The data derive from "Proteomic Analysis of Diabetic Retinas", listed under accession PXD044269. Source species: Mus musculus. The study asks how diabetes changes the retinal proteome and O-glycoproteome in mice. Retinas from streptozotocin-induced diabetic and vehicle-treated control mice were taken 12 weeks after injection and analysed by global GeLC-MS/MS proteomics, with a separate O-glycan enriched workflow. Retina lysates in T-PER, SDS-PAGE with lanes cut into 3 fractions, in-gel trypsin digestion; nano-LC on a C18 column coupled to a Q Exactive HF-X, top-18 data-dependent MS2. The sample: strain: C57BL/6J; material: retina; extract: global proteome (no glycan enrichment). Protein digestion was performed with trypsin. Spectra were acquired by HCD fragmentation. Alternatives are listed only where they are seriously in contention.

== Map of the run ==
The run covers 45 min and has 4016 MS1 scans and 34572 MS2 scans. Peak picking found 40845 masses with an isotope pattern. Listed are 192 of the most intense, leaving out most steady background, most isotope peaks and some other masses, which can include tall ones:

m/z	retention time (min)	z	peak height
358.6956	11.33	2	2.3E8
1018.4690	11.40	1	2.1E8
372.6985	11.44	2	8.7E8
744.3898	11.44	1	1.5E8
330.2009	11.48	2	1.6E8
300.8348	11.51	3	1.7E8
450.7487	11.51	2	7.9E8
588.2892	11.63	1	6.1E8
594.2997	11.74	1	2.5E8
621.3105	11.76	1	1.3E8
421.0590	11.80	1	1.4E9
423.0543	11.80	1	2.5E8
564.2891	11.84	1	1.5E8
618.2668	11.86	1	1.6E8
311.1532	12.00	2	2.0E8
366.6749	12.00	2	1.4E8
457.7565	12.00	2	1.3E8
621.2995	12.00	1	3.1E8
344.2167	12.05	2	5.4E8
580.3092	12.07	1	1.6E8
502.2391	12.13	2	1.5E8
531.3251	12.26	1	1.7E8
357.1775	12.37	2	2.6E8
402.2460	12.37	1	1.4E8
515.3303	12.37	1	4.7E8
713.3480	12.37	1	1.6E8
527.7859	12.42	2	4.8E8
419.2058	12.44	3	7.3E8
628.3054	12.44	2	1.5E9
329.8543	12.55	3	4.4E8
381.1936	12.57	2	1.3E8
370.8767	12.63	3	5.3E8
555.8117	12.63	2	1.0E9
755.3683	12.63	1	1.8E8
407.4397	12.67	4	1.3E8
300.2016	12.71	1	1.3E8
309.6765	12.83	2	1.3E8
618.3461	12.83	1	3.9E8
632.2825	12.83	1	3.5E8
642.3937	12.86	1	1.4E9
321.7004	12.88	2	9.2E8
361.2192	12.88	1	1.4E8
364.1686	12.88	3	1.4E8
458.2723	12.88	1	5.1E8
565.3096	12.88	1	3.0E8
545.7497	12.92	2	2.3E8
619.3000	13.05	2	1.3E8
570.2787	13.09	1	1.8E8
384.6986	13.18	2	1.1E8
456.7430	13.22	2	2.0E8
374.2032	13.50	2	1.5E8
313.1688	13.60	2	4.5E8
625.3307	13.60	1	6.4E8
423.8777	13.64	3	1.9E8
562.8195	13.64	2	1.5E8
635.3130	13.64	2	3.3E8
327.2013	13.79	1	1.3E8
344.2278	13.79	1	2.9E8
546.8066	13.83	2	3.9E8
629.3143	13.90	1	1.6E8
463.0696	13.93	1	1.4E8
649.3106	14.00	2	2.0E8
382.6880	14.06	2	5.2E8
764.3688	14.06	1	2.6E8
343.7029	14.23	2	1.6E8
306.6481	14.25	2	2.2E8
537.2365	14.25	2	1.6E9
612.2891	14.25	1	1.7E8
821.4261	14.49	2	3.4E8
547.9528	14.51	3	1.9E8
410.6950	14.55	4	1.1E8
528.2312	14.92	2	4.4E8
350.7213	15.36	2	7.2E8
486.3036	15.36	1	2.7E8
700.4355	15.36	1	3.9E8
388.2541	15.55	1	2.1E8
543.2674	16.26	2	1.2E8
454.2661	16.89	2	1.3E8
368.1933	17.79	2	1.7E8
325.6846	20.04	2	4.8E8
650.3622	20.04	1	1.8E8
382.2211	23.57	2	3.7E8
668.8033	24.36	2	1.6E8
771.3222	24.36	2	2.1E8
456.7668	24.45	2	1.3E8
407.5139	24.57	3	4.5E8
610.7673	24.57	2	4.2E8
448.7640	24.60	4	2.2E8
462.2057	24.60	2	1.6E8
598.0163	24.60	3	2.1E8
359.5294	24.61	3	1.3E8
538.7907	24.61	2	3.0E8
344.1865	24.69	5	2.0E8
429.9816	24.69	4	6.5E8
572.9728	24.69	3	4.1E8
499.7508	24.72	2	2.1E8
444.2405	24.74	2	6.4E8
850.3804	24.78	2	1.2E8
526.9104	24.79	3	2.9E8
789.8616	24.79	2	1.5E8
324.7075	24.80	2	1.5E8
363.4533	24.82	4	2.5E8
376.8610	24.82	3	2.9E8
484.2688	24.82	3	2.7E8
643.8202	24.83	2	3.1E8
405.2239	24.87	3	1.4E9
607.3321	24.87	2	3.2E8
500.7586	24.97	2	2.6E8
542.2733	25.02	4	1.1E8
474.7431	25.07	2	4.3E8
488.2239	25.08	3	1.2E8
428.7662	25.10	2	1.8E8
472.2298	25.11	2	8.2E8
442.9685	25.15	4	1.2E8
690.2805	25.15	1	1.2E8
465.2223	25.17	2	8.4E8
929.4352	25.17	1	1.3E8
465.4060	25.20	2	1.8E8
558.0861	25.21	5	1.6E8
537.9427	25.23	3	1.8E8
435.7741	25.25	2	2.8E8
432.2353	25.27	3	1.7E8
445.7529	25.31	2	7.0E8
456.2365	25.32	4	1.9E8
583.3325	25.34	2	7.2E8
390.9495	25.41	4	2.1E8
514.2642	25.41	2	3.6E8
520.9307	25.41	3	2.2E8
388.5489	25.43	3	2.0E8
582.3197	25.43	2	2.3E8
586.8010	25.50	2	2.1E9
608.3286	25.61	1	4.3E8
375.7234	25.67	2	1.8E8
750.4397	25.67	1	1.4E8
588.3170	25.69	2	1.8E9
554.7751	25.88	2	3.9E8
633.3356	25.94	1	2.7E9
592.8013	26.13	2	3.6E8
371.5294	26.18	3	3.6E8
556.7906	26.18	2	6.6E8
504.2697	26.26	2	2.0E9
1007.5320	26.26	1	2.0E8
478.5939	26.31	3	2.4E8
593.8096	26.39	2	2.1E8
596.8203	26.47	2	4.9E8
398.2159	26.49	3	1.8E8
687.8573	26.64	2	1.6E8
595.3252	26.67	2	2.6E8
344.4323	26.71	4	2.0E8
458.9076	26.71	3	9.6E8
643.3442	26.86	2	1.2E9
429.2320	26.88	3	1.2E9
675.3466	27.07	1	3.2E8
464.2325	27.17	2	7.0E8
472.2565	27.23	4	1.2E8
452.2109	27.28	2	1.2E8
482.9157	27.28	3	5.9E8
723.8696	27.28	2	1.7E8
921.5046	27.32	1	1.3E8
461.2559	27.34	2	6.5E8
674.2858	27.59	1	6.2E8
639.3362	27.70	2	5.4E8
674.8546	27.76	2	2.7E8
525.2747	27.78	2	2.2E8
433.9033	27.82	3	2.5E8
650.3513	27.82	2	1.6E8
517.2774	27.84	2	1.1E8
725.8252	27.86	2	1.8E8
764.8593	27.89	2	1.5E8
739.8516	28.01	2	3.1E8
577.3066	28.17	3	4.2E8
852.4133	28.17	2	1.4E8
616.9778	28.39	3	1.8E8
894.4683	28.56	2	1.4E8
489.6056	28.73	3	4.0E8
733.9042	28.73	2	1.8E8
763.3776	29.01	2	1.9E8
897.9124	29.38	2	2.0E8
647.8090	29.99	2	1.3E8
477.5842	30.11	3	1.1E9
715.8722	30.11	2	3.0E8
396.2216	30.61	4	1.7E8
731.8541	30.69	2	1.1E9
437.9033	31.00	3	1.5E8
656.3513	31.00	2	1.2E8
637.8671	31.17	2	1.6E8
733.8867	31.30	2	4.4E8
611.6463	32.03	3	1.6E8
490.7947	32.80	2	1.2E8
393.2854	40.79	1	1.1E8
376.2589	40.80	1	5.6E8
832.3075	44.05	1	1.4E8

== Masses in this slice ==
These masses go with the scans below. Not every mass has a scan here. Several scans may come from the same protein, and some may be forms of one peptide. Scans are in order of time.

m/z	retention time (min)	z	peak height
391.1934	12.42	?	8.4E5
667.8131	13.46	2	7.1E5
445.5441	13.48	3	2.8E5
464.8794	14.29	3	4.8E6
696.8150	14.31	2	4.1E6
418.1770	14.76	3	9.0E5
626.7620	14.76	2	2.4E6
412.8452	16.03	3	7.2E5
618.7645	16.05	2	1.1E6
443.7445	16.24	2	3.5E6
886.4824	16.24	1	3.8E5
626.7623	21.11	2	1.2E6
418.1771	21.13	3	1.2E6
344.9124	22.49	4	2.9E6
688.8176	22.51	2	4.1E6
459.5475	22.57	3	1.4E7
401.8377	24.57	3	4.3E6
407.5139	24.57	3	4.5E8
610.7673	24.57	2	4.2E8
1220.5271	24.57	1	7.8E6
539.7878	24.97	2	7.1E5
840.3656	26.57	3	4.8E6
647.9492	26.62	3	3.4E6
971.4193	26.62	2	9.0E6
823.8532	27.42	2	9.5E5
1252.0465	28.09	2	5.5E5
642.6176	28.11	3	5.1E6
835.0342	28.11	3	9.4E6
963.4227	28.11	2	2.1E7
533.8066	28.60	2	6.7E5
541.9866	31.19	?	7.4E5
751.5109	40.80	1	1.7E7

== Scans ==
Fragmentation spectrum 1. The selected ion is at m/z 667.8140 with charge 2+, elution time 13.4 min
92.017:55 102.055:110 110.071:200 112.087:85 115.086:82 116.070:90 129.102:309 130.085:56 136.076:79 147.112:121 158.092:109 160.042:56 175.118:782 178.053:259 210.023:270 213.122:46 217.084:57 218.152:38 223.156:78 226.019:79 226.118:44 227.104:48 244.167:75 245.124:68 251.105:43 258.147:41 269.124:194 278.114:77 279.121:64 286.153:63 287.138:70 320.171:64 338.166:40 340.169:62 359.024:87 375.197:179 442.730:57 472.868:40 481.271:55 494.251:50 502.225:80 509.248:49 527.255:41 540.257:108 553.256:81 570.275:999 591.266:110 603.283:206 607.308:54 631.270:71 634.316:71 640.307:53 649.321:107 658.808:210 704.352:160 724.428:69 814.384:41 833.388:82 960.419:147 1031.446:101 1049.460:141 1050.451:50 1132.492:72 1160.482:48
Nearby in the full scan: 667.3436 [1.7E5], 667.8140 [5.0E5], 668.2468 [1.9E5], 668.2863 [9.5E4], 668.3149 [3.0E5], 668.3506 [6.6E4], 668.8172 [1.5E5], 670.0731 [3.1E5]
Peak identities:
  175.118 y1 +R
  375.197 y3 +AE
  591.266 y5 +SE
  704.352 y6 +L
  833.388 y7 +E
  1049.460 y9 +SE
  603.283 y10 2+ +R
  286.153 b2 +ER
  502.225 b4 +SE
  631.270 b5 +E
  960.419 b8 +LSE
  1031.446 b9 +A
  1160.482 b10 +E
  158.092 y1-NH3
  287.138 y2-NH3
  269.124 b2-NH3
  102.055 a1
  658.808 precursor-H2O 2+
  112.087 R-NH3 immonium
Candidate peptides: {"ERSEELSEAER": 0.99}
From: Cytoglobin (Cygb, Q9CX80)

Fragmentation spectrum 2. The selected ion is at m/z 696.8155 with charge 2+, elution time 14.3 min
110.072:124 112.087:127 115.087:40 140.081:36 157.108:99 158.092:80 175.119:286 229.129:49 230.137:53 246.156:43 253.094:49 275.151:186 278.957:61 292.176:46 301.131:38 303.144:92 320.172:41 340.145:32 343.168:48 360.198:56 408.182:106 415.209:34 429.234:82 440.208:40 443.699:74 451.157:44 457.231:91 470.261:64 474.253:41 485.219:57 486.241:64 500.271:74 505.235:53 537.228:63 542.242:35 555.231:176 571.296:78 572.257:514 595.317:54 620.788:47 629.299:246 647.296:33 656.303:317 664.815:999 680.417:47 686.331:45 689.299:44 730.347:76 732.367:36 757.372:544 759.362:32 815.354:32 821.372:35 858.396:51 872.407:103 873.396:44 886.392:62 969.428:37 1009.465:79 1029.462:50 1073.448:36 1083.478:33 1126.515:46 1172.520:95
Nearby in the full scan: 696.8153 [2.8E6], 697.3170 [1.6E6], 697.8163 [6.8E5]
Peak identities:
  175.119 y1 +R
  246.156 y2 +A
  360.198 y3 +N
  821.372 y7
  1073.448 y9 +HD
  537.228 y9 2+
  320.172 b2 +RY
  457.231 b3 +H
  572.257 b4 +D
  815.354 b6 +WG
  408.182 b6 2+
  886.392 b7 +A
  443.699 b7 2+
  157.108 y1-H2O
  158.092 y1-NH3
  229.129 y2-NH3
  343.168 y3-NH3
  571.296 y6-CH4SO
  757.372 y7-CH4SO
  1009.465 y9-CH4SO
  505.235 y9-CH4SO 2+
  1172.520 y10-CH4SO
  303.144 b2-NH3
  440.208 b3-NH3
  555.231 b4-NH3
  969.428 b8-CH4SO
  1083.478 b9-CH4SO
  292.176 a2
  429.234 a3
  858.396 a7
  664.815 precursor-CH4SO 2+
  110.072 H immonium
  112.087 R-NH3 immonium
Candidate peptides: {"RYHDWGAM[Oxidation]NAR": 0.99}
From: Gamma-crystallin D (Crygd, P04342) (or a close relative)

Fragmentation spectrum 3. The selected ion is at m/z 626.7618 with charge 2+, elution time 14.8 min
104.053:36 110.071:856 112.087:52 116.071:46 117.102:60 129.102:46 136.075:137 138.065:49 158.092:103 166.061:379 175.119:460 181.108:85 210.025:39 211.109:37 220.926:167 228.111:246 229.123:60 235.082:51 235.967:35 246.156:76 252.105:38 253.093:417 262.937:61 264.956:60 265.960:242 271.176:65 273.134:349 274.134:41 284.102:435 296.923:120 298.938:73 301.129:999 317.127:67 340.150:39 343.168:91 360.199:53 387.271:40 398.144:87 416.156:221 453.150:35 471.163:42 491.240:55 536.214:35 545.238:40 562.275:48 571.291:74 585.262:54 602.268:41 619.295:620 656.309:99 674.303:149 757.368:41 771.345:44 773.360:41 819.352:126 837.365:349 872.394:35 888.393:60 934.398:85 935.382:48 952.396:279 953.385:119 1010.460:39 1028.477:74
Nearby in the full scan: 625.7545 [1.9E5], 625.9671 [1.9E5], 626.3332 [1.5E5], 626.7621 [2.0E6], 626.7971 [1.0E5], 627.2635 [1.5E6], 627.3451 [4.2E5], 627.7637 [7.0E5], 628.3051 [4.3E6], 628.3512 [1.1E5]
Relative to scan 2, this peptide measures about 140.11 Da lighter. The peaks in common include scan 2's y1, y2 and y3.
Peak identities:
  175.119 y1 +R
  246.156 y2 +A
  360.199 y3 +N
  491.240 y4 +M
  562.275 y5 +A
  619.295 y6 +G
  837.365 y7 +W[Dioxidation]
  952.396 y8 +D
  301.129 b2 +YH
  416.156 b3 +D
  158.092 y1-NH3
  343.168 y3-NH3
  602.268 y6-NH3
  398.144 b3-H2O
  273.134 a2
  253.093 int. HD
  317.127 int. AMN
  471.163 int. HDW[Dioxidation]
  104.053 M immonium
  110.071 H immonium
  112.087 R-NH3 immonium
  136.075 Y immonium
Candidate peptides: {"YHDW[Dioxidation]GAMNAR": 0.90}
From: Gamma-crystallin D (Crygd, P04342) (or a close relative)

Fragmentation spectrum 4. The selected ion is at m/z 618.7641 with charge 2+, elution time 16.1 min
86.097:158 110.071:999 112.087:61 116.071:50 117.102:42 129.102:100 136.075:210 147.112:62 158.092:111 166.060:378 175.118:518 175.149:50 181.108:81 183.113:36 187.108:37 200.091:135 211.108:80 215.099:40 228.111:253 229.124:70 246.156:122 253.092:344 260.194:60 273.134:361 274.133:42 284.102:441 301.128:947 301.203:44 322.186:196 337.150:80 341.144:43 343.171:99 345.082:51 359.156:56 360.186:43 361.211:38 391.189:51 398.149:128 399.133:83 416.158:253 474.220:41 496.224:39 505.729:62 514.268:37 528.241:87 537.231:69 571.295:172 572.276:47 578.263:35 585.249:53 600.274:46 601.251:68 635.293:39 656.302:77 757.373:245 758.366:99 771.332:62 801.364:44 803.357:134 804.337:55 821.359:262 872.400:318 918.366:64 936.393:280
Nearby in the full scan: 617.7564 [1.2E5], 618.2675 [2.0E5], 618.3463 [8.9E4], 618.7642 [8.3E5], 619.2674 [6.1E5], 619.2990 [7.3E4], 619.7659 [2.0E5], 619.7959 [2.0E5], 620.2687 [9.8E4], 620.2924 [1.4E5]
Relative to scan 2, the neutral mass is about 156.10 Da lighter. Shared peaks include scan 2's y1, y2, y7 and y9 2+. Moved by the same mass: that scan's b3 to 301.128 (b2 here), b4 to 416.158 (b3 here).
Peak identities:
  175.118 y1 +R
  246.156 y2 +A
  578.263 y5 +AM[Oxidation]N
  635.293 y6 +G
  821.359 y7 +W
  936.393 y8 +D
  537.231 y9 2+ +H
  301.128 b2 +YH
  416.158 b3 +D
  158.092 y1-NH3
  343.171 y3-NH3
  514.268 y5-CH4SO
  571.295 y6-CH4SO
  757.373 y7-CH4SO
  804.337 y7-NH3
  872.400 y8-CH4SO
  398.149 b3-H2O
  273.134 a2
  253.092 int. HD
  110.071 H immonium
  112.087 R-NH3 immonium
  136.075 Y immonium
Candidate peptides: {"YHDWGAM[Oxidation]NAR": 0.99}
From: Gamma-crystallin D (Crygd, P04342) (or a close relative)

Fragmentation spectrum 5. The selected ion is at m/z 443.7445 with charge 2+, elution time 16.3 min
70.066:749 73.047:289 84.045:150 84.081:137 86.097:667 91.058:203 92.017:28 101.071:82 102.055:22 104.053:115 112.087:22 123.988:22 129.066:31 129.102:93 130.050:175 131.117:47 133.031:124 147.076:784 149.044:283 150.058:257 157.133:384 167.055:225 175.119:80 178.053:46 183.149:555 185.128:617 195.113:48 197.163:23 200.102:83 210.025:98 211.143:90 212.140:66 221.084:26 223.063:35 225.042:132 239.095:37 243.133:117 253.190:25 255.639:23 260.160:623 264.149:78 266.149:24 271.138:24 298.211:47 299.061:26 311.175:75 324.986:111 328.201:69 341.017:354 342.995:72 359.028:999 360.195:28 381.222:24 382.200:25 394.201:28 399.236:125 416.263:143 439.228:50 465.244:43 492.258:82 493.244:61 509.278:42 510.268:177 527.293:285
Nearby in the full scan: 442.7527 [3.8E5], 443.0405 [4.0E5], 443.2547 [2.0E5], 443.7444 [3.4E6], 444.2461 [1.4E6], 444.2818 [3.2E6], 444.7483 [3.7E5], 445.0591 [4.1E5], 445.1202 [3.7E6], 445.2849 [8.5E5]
Peak identities:
  150.058 y1 +M
  360.195 y3 +PI
  328.201 b3 +KAQ
  399.236 b4 +A
  527.293 b5 +Q
  264.149 b5 2+
  311.175 b3-NH3
  381.222 b4-H2O
  509.278 b5-H2O
  510.268 b5-NH3
  255.639 b5-NH3 2+
  271.138 int. AQA
  70.066 P immonium
  84.045 Q-NH3 immonium
  84.081 K-NH3 immonium
  86.097 L/I immonium
  101.071 Q immonium
  104.053 M immonium
Candidate peptides: {"KAQAQPIM": 0.95}
From: ATP synthase peripheral stalk subunit b, mitochondrial (Atp5pb, Q9CQQ7)

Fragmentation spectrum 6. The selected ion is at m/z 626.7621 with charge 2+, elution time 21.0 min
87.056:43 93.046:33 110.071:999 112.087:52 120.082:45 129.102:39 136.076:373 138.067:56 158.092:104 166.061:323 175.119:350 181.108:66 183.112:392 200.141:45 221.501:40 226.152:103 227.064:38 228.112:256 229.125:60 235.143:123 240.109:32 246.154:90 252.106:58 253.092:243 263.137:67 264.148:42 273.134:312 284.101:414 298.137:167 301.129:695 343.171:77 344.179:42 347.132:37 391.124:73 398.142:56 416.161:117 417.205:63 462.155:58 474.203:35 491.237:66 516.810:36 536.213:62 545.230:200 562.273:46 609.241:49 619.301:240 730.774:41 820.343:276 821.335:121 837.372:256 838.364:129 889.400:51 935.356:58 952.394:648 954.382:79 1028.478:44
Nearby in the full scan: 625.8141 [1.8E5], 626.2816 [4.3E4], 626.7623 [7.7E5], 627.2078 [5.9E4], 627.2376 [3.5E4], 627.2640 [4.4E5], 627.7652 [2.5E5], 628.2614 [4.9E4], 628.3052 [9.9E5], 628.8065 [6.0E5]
The same precursor as scan 3, but 6 min later. Shared peaks include that scan's b3, y1, y2, y4, y5, y6, y7 and y8.
Peak identities:
  175.119 y1 +R
  246.154 y2 +A
  491.237 y4 +MN
  562.273 y5 +A
  619.301 y6 +G
  837.372 y7 +W[Dioxidation]
  952.394 y8 +D
  545.230 y9 2+ +H
  301.129 b2 +YH
  416.161 b3 +D
  158.092 y1-NH3
  343.171 y3-NH3
  820.343 y7-NH3
  935.356 y8-NH3
  398.142 b3-H2O
  273.134 a2
  253.092 int. HD
  347.132 int. W[Dioxidation]GA
  391.124 int. DW[Dioxidation]G
  87.056 N immonium
  110.071 H immonium
  112.087 R-NH3 immonium
  136.076 Y immonium
Candidate peptides: {"YHDW[Dioxidation]GAMNAR": 0.90}
From: Gamma-crystallin D (Crygd, P04342) (or a close relative)

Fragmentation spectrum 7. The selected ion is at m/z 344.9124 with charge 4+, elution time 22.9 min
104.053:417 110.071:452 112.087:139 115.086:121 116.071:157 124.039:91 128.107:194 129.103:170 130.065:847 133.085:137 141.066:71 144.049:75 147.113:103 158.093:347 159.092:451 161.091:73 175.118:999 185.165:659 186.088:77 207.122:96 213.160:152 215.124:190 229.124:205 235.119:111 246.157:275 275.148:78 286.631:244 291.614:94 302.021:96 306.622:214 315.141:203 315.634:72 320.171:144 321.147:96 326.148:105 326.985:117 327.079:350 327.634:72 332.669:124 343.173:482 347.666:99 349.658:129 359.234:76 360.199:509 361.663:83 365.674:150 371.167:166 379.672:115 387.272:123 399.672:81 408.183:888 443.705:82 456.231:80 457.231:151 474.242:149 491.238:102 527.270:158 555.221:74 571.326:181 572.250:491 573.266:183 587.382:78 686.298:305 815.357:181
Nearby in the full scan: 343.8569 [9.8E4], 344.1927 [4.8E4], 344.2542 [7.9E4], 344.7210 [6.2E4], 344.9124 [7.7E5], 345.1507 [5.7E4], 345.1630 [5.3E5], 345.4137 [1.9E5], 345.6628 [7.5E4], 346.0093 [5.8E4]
Compared with scan 2, the neutral mass is about 16.00 Da lighter. Recurring here: that scan's b3, b4, b6, b6 2+, b7 2+, y1, y2 and y3.
Peak identities:
  175.118 y1 +R
  246.157 y2 +A
  360.199 y3 +N
  491.238 y4 +M
  320.171 b2 +RY
  457.231 b3 +H
  572.250 b4 +D
  286.631 b4 2+
  379.672 b5 2+ +W
  815.357 b6 +G
  408.183 b6 2+
  443.705 b7 2+ +A
  158.093 y1-NH3
  343.173 y3-NH3
  399.672 b6-NH3 2+
  186.088 int. NA
  104.053 M immonium
  110.071 H immonium
  112.087 R-NH3 immonium
  159.092 W immonium
Candidate peptides: {"RYHDWGAMNAR": 0.99}
From: Gamma-crystallin D (Crygd, P04342) (or a close relative)

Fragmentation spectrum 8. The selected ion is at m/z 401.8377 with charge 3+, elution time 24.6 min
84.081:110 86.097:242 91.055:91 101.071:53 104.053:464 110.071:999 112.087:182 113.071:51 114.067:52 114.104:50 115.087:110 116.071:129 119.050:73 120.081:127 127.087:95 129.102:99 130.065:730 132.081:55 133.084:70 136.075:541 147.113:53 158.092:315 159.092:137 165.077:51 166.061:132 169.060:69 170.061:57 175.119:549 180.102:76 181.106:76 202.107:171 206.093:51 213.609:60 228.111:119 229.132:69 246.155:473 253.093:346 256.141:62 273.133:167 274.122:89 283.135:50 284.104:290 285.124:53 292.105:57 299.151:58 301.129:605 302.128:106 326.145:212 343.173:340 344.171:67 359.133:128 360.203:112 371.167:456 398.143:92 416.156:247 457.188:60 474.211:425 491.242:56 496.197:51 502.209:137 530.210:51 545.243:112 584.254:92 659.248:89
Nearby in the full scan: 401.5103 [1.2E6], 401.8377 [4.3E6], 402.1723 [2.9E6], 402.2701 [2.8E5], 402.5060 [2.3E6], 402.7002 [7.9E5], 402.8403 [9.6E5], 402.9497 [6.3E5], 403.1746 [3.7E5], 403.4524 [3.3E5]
Peak identities: no ion series assigned
Candidate peptides: no reliable match

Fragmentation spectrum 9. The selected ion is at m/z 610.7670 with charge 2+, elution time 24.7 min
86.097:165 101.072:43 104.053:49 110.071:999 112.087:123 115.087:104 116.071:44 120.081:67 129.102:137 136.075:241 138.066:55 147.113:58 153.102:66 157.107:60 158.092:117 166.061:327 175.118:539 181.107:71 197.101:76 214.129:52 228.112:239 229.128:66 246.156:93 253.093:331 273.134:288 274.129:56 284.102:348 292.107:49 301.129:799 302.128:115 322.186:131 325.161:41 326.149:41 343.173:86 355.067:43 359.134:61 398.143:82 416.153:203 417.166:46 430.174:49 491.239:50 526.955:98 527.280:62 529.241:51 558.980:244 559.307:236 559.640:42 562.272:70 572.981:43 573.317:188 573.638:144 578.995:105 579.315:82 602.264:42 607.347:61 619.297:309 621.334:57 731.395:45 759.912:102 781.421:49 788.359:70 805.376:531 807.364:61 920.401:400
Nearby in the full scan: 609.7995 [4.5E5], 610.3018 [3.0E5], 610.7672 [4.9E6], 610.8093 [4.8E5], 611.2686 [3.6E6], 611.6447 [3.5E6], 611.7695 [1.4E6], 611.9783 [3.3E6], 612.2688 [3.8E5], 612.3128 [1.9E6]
Compared with scan 4, this peptide measures about 15.99 Da lighter. The peaks in common include scan 4's b2, b3, y1 and y2. Moved by the same mass: scan 4's y5 to 562.272, y6 to 619.297, y7 to 805.376, y8 to 920.401.
Peak identities:
  175.118 y1 +R
  246.156 y2 +A
  491.239 y4 +MN
  562.272 y5 +A
  619.297 y6 +G
  805.376 y7 +W
  920.401 y8 +D
  301.129 b2 +YH
  416.153 b3 +D
  157.107 y1-H2O
  158.092 y1-NH3
  229.128 y2-NH3
  343.173 y3-NH3
  398.143 b3-H2O
  273.134 a2
  253.093 int. HD
  359.134 int. DWG
  430.174 int. DWGA
  104.053 M immonium
  110.071 H immonium
  112.087 R-NH3 immonium
  136.075 Y immonium
Candidate peptides: {"YHDWGAMNAR": 0.99}
From: Gamma-crystallin D (Crygd, P04342) (or a close relative)

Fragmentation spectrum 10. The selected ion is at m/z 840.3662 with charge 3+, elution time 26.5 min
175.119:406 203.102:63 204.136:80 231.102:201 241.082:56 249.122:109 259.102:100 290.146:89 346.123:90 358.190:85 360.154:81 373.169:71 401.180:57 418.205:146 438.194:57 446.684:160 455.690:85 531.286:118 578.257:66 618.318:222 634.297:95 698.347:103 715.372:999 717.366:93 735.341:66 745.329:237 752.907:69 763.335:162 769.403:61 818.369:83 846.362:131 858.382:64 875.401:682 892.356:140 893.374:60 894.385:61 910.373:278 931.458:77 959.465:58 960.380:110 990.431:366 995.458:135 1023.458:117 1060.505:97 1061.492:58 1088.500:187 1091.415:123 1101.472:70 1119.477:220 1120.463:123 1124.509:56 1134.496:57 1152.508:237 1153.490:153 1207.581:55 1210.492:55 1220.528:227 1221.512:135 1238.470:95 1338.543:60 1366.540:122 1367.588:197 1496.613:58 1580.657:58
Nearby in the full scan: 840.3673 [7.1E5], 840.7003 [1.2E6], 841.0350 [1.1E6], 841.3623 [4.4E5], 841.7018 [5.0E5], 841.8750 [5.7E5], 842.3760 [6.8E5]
Peak identities:
  175.119 y1 +R
  290.146 y2 +D
  418.205 y3 +Q
  531.286 y4 +L
  618.318 y5 +S
  715.372 y6 +P
  358.190 y6 2+
  875.401 y7 +C[Carbamidomethyl]
  990.431 y8 +D
  1119.477 y9 +E
  1220.528 y10 +T
  1367.588 y11 +F
  578.257 b4
  763.335 b6 +GQ
  910.373 b7 +M[Oxidation]
  455.690 b7 2+
  1023.458 b8 +I
  1152.508 b9 +E
  401.180 y3-NH3
  698.347 y6-NH3
  858.382 y7-NH3
  1101.472 y9-H2O
  241.082 b2-H2O
  745.329 b6-H2O
  373.169 b6-H2O 2+
  892.356 b7-H2O
  446.684 b7-H2O 2+
  959.465 b8-CH4SO
  1088.500 b9-CH4SO
  1134.496 b9-H2O
  735.341 a6
  995.458 a8
  1124.509 a9
  249.122 int. FT
  346.123 int. TED
Candidate peptides: {"EEYRGQM[Oxidation]IEFTEDC[Carbamidomethyl]PSLQDR": 0.99}
From: Gamma-crystallin D (Crygd, P04342)

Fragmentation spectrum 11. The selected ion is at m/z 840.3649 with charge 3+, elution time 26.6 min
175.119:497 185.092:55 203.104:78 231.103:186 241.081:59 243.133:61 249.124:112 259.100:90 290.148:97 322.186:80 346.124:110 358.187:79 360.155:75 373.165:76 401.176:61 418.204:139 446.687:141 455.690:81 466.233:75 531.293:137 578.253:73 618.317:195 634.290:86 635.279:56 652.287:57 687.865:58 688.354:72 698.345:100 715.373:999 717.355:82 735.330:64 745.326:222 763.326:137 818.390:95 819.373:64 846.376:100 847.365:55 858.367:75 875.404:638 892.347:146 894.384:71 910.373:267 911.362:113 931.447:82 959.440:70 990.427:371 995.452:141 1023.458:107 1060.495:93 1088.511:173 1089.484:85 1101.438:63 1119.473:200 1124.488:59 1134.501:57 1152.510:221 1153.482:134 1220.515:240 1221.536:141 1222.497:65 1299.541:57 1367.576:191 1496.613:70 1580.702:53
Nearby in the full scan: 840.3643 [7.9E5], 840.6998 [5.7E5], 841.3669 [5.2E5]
Same precursor as scan 10 and at about the same time. Recurring here: that scan's y5, y6, y6 2+, y7, y8, y9, y10 and y11.
Peak identities:
  175.119 y1 +R
  290.148 y2 +D
  418.204 y3 +Q
  531.293 y4 +L
  618.317 y5 +S
  715.373 y6 +P
  358.187 y6 2+
  875.404 y7 +C[Carbamidomethyl]
  990.427 y8 +D
  1119.473 y9 +E
  1220.515 y10 +T
  1367.576 y11 +F
  1496.613 y12 +E
  578.253 b4
  635.279 b5 +G
  763.326 b6 +Q
  910.373 b7 +M[Oxidation]
  455.690 b7 2+
  1023.458 b8 +I
  1152.510 b9 +E
  401.176 y3-NH3
  698.345 y6-NH3
  858.367 y7-NH3
  241.081 b2-H2O
  745.326 b6-H2O
  373.165 b6-H2O 2+
  846.376 b7-CH4SO
  892.347 b7-H2O
  446.687 b7-H2O 2+
  1134.501 b9-H2O
  185.092 int. PS
  243.133 int. IE
  249.124 int. FT
  346.124 int. TED
Candidate peptides: {"EEYRGQM[Oxidation]IEFTEDC[Carbamidomethyl]PSLQDR": 0.99}
From: Gamma-crystallin D (Crygd, P04342)

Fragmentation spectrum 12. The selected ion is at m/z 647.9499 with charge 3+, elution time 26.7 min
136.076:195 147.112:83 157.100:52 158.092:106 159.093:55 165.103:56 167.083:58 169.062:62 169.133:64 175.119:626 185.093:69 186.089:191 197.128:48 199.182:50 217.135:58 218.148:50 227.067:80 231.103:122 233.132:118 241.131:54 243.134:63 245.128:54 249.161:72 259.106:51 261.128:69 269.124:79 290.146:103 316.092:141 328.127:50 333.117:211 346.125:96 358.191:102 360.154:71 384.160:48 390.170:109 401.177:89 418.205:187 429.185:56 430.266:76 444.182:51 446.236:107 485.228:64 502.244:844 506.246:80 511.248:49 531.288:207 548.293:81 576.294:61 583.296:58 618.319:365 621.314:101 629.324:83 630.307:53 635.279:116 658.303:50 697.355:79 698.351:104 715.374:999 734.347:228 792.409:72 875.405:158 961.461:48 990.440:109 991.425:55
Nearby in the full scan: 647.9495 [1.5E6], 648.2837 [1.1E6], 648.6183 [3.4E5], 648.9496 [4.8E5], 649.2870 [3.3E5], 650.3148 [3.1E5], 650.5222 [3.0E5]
Against scan 11, the neutral mass is about 577.25 Da lighter. Recurring here: scan 11's y2, y3, y4, y5, y6, y6 2+, y7 and y8.
Peak identities:
  175.119 y1 +R
  290.146 y2 +D
  418.205 y3 +Q
  531.288 y4 +L
  618.319 y5 +S
  715.374 y6 +P
  358.191 y6 2+
  875.405 y7 +C[Carbamidomethyl]
  990.440 y8 +D
  186.089 b2 +GQ
  401.177 y3-NH3
  698.351 y6-NH3
  169.062 b2-NH3
  269.124 b3-CH4SO
  511.248 b5-CH4SO
  158.092 a2
  167.083 int. PS-H2O
  185.093 int. PS
  233.132 int. M[Oxidation]I-CO
  243.134 int. IE
  261.128 int. M[Oxidation]I
  346.125 int. TED
  390.170 int. M[Oxidation]IE
Candidate peptides: {"GQM[Oxidation]IEFTEDC[Carbamidomethyl]PSLQDR": 0.99}
From: Gamma-crystallin D (Crygd, P04342)

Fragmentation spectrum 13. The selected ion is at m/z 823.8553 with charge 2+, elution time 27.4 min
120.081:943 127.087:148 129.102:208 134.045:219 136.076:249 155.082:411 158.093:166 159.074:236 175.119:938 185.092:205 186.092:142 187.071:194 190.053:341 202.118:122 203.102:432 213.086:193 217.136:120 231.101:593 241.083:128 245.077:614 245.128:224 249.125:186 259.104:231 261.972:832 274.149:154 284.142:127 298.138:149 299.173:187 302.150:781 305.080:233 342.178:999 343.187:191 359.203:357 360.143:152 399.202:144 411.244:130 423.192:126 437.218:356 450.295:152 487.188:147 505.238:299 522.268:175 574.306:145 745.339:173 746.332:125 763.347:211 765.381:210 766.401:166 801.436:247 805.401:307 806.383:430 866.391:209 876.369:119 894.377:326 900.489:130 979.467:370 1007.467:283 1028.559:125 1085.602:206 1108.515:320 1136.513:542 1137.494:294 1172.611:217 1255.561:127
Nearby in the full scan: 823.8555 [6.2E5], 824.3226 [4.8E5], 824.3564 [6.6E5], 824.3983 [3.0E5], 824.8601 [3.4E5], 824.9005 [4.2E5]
Peak identities:
  134.045 y1 +D
  763.347 b6
  894.377 b7 +M
  1007.467 b8 +I
  1136.513 b9 +E
  245.077 y2-H2O
  241.083 b2-H2O
  745.339 b6-H2O
  876.369 b7-H2O
  231.101 a2
  866.391 a7
  979.467 a8
  1108.515 a9
  120.081 F immonium
  136.076 Y immonium
Candidate peptides: {"EEYRGQMIEFTED": 0.80, "something else": 0.20}
From: Gamma-crystallin D (Crygd, P04342), if the peptide is right

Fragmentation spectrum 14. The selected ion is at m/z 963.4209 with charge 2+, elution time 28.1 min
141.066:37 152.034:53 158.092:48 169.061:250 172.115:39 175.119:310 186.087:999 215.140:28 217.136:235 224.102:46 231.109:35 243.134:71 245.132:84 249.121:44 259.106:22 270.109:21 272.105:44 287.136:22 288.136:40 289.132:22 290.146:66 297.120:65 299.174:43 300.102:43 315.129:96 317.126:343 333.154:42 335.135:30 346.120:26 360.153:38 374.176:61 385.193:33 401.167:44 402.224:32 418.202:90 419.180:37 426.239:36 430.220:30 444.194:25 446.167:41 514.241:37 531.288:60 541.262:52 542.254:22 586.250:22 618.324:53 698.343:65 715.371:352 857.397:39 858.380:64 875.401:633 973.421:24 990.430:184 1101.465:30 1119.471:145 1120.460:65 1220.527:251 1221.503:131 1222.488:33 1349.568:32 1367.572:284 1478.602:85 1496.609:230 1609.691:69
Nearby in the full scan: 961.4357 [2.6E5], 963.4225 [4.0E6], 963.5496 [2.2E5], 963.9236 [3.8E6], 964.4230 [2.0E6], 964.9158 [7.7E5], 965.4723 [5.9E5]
Against scan 12, this peptide measures about 16.00 Da lighter. Shared peaks include scan 12's y1, y2, y3, y4, y5, y6, y7 and y8.
Peak identities:
  175.119 y1 +R
  290.146 y2 +D
  418.202 y3 +Q
  531.288 y4 +L
  618.324 y5 +S
  715.371 y6 +P
  875.401 y7 +C[Carbamidomethyl]
  990.430 y8 +D
  1119.471 y9 +E
  1220.527 y10 +T
  1367.572 y11 +F
  1496.609 y12 +E
  1609.691 y13 +I
  186.087 b2 +GQ
  317.126 b3 +M
  698.343 y6-NH3
  857.397 y7-H2O
  858.380 y7-NH3
  1101.465 y9-H2O
  1349.568 y11-H2O
  1478.602 y12-H2O
  169.061 b2-NH3
  300.102 b3-NH3
  158.092 a2
  289.132 a3
  215.140 int. IE-CO
  217.136 int. MI-CO
  243.134 int. IE
  245.132 int. MI
  249.121 int. FT
  374.176 int. MIE
  541.262 int. PSLQD
Candidate peptides: {"GQMIEFTEDC[Carbamidomethyl]PSLQDR": 0.99}
From: Gamma-crystallin D (Crygd, P04342)

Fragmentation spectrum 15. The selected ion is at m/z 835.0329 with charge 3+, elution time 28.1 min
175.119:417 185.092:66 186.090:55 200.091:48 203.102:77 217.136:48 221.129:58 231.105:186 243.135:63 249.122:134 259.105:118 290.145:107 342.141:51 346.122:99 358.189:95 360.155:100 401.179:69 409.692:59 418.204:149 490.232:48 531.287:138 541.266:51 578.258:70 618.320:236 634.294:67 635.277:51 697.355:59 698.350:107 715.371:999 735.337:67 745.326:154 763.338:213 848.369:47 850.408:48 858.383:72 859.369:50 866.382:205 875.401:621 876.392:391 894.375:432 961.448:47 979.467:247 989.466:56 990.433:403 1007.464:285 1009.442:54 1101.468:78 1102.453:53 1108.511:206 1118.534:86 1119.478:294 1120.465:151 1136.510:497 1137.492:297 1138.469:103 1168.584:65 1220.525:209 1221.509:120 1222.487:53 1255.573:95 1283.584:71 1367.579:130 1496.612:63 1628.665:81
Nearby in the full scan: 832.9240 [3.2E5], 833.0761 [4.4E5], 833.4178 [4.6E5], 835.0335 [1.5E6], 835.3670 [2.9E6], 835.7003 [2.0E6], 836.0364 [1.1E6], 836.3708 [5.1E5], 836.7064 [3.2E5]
Compared with scan 11, the neutral mass is about 16.00 Da lighter. Shared peaks include scan 11's y6, y6 2+, y7, y8, y9, y10, y11 and y12. Moved by the same mass: scan 11's b7 to 894.375, b8 to 1007.464, b9 to 1136.510.
Peak identities:
  175.119 y1 +R
  290.145 y2 +D
  418.204 y3 +Q
  531.287 y4 +L
  618.320 y5 +S
  715.371 y6 +P
  358.189 y6 2+
  875.401 y7 +C[Carbamidomethyl]
  990.433 y8 +D
  1119.478 y9 +E
  1220.525 y10 +T
  1367.579 y11 +F
  1496.612 y12 +E
  578.258 b4
  635.277 b5 +G
  763.338 b6 +Q
  894.375 b7 +M
  1007.464 b8 +I
  1136.510 b9 +E
  1283.584 b10 +F
  1628.665 b13 +TED
  401.179 y3-NH3
  697.355 y6-H2O
  698.350 y6-NH3
  858.383 y7-NH3
  1101.468 y9-H2O
  1102.453 y9-NH3
  745.326 b6-H2O
  989.466 b8-H2O
  735.337 a6
  866.382 a7
  979.467 a8
  1108.511 a9
  1255.573 a10
  185.092 int. PS
  221.129 int. FT-CO
  243.135 int. IE
  249.122 int. FT
  346.122 int. TED
Candidate peptides: {"EEYRGQMIEFTEDC[Carbamidomethyl]PSLQDR": 0.99}
From: Gamma-crystallin D (Crygd, P04342)

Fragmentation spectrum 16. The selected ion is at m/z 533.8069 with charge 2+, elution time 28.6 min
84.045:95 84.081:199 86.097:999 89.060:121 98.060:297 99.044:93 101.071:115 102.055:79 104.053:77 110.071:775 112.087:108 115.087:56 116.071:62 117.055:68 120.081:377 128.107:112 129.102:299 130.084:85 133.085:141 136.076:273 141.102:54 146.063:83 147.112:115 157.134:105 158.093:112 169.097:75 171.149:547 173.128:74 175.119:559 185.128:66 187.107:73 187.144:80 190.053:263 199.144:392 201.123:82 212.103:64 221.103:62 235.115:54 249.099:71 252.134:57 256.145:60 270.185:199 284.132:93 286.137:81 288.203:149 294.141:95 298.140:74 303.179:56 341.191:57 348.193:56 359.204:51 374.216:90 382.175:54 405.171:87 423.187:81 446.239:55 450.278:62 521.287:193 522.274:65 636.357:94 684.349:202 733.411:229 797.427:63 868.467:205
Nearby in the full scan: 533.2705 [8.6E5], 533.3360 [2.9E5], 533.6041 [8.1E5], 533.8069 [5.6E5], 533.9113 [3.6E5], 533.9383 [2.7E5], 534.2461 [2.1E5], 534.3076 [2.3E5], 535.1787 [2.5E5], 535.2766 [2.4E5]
Peak identities:
  175.119 y1 +R
  303.179 y3 +AG
  374.216 y4 +A
  521.287 y5 +F
  684.349 y6 +Y
  797.427 y7 +L
  868.467 y8 +A
  199.144 b2 +VV
  270.185 b3 +A
  158.093 y1-NH3
  171.149 a2
  157.134 int. AL-CO
  185.128 int. AL
  348.193 int. ALY
  382.175 int. YFA
  86.097 L/I immonium
  112.087 R-NH3 immonium
  120.081 F immonium
  136.076 Y immonium
Candidate peptides: {"VVALYFAAGR": 0.99}
From: Nucleoredoxin-like protein 2 (Nxnl2, Q9D531)

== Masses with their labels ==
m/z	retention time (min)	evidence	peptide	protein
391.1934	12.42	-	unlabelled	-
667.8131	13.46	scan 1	ERSEELSEAER	Cygb
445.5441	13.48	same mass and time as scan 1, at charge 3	ERSEELSEAER	Cygb
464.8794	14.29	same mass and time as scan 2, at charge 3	RYHDWGAM[Oxidation]NAR	Crygd (or a close relative)
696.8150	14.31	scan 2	RYHDWGAM[Oxidation]NAR	Crygd (or a close relative)
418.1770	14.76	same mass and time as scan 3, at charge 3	YHDW[Dioxidation]GAMNAR	Crygd (or a close relative)
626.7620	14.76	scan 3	YHDW[Dioxidation]GAMNAR	Crygd (or a close relative)
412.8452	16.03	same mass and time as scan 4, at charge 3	YHDWGAM[Oxidation]NAR	Crygd (or a close relative)
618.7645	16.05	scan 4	YHDWGAM[Oxidation]NAR	Crygd (or a close relative)
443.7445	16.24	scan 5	KAQAQPIM	Atp5pb
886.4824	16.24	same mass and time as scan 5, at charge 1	KAQAQPIM	Atp5pb
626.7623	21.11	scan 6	YHDW[Dioxidation]GAMNAR	Crygd (or a close relative)
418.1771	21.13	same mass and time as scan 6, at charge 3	YHDW[Dioxidation]GAMNAR	Crygd (or a close relative)
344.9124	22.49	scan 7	RYHDWGAMNAR	Crygd (or a close relative)
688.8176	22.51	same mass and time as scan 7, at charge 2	RYHDWGAMNAR	Crygd (or a close relative)
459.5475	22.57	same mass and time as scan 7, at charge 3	RYHDWGAMNAR	Crygd (or a close relative)
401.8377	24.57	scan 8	unlabelled	-
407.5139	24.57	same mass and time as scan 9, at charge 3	YHDWGAMNAR	Crygd (or a close relative)
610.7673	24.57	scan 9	YHDWGAMNAR	Crygd (or a close relative)
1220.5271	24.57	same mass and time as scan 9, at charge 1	YHDWGAMNAR	Crygd (or a close relative)
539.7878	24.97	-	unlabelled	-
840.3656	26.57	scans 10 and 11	EEYRGQM[Oxidation]IEFTEDC[Carbamidomethyl]PSLQDR	Crygd
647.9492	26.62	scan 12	GQM[Oxidation]IEFTEDC[Carbamidomethyl]PSLQDR	Crygd
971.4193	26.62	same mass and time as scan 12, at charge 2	GQM[Oxidation]IEFTEDC[Carbamidomethyl]PSLQDR	Crygd
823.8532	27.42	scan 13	EEYRGQMIEFTED (uncertain)	Crygd, if the peptide is right
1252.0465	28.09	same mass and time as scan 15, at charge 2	EEYRGQMIEFTEDC[Carbamidomethyl]PSLQDR	Crygd
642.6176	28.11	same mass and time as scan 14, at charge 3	GQMIEFTEDC[Carbamidomethyl]PSLQDR	Crygd
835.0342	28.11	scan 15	EEYRGQMIEFTEDC[Carbamidomethyl]PSLQDR	Crygd
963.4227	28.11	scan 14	GQMIEFTEDC[Carbamidomethyl]PSLQDR	Crygd
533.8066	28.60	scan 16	VVALYFAAGR	Nxnl2
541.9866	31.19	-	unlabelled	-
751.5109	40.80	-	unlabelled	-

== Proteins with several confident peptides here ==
- Scans 2, 3, 4, 6, 7, 9, 10, 11, 12, 14 and 15: 4 peptides of Gamma-crystallin D (Crygd, P04342). These scans cover residues 96-115 and 153-163 of its 174 residues. 2 of the peptides could also come from a close relative. Scan 13 may belong here too.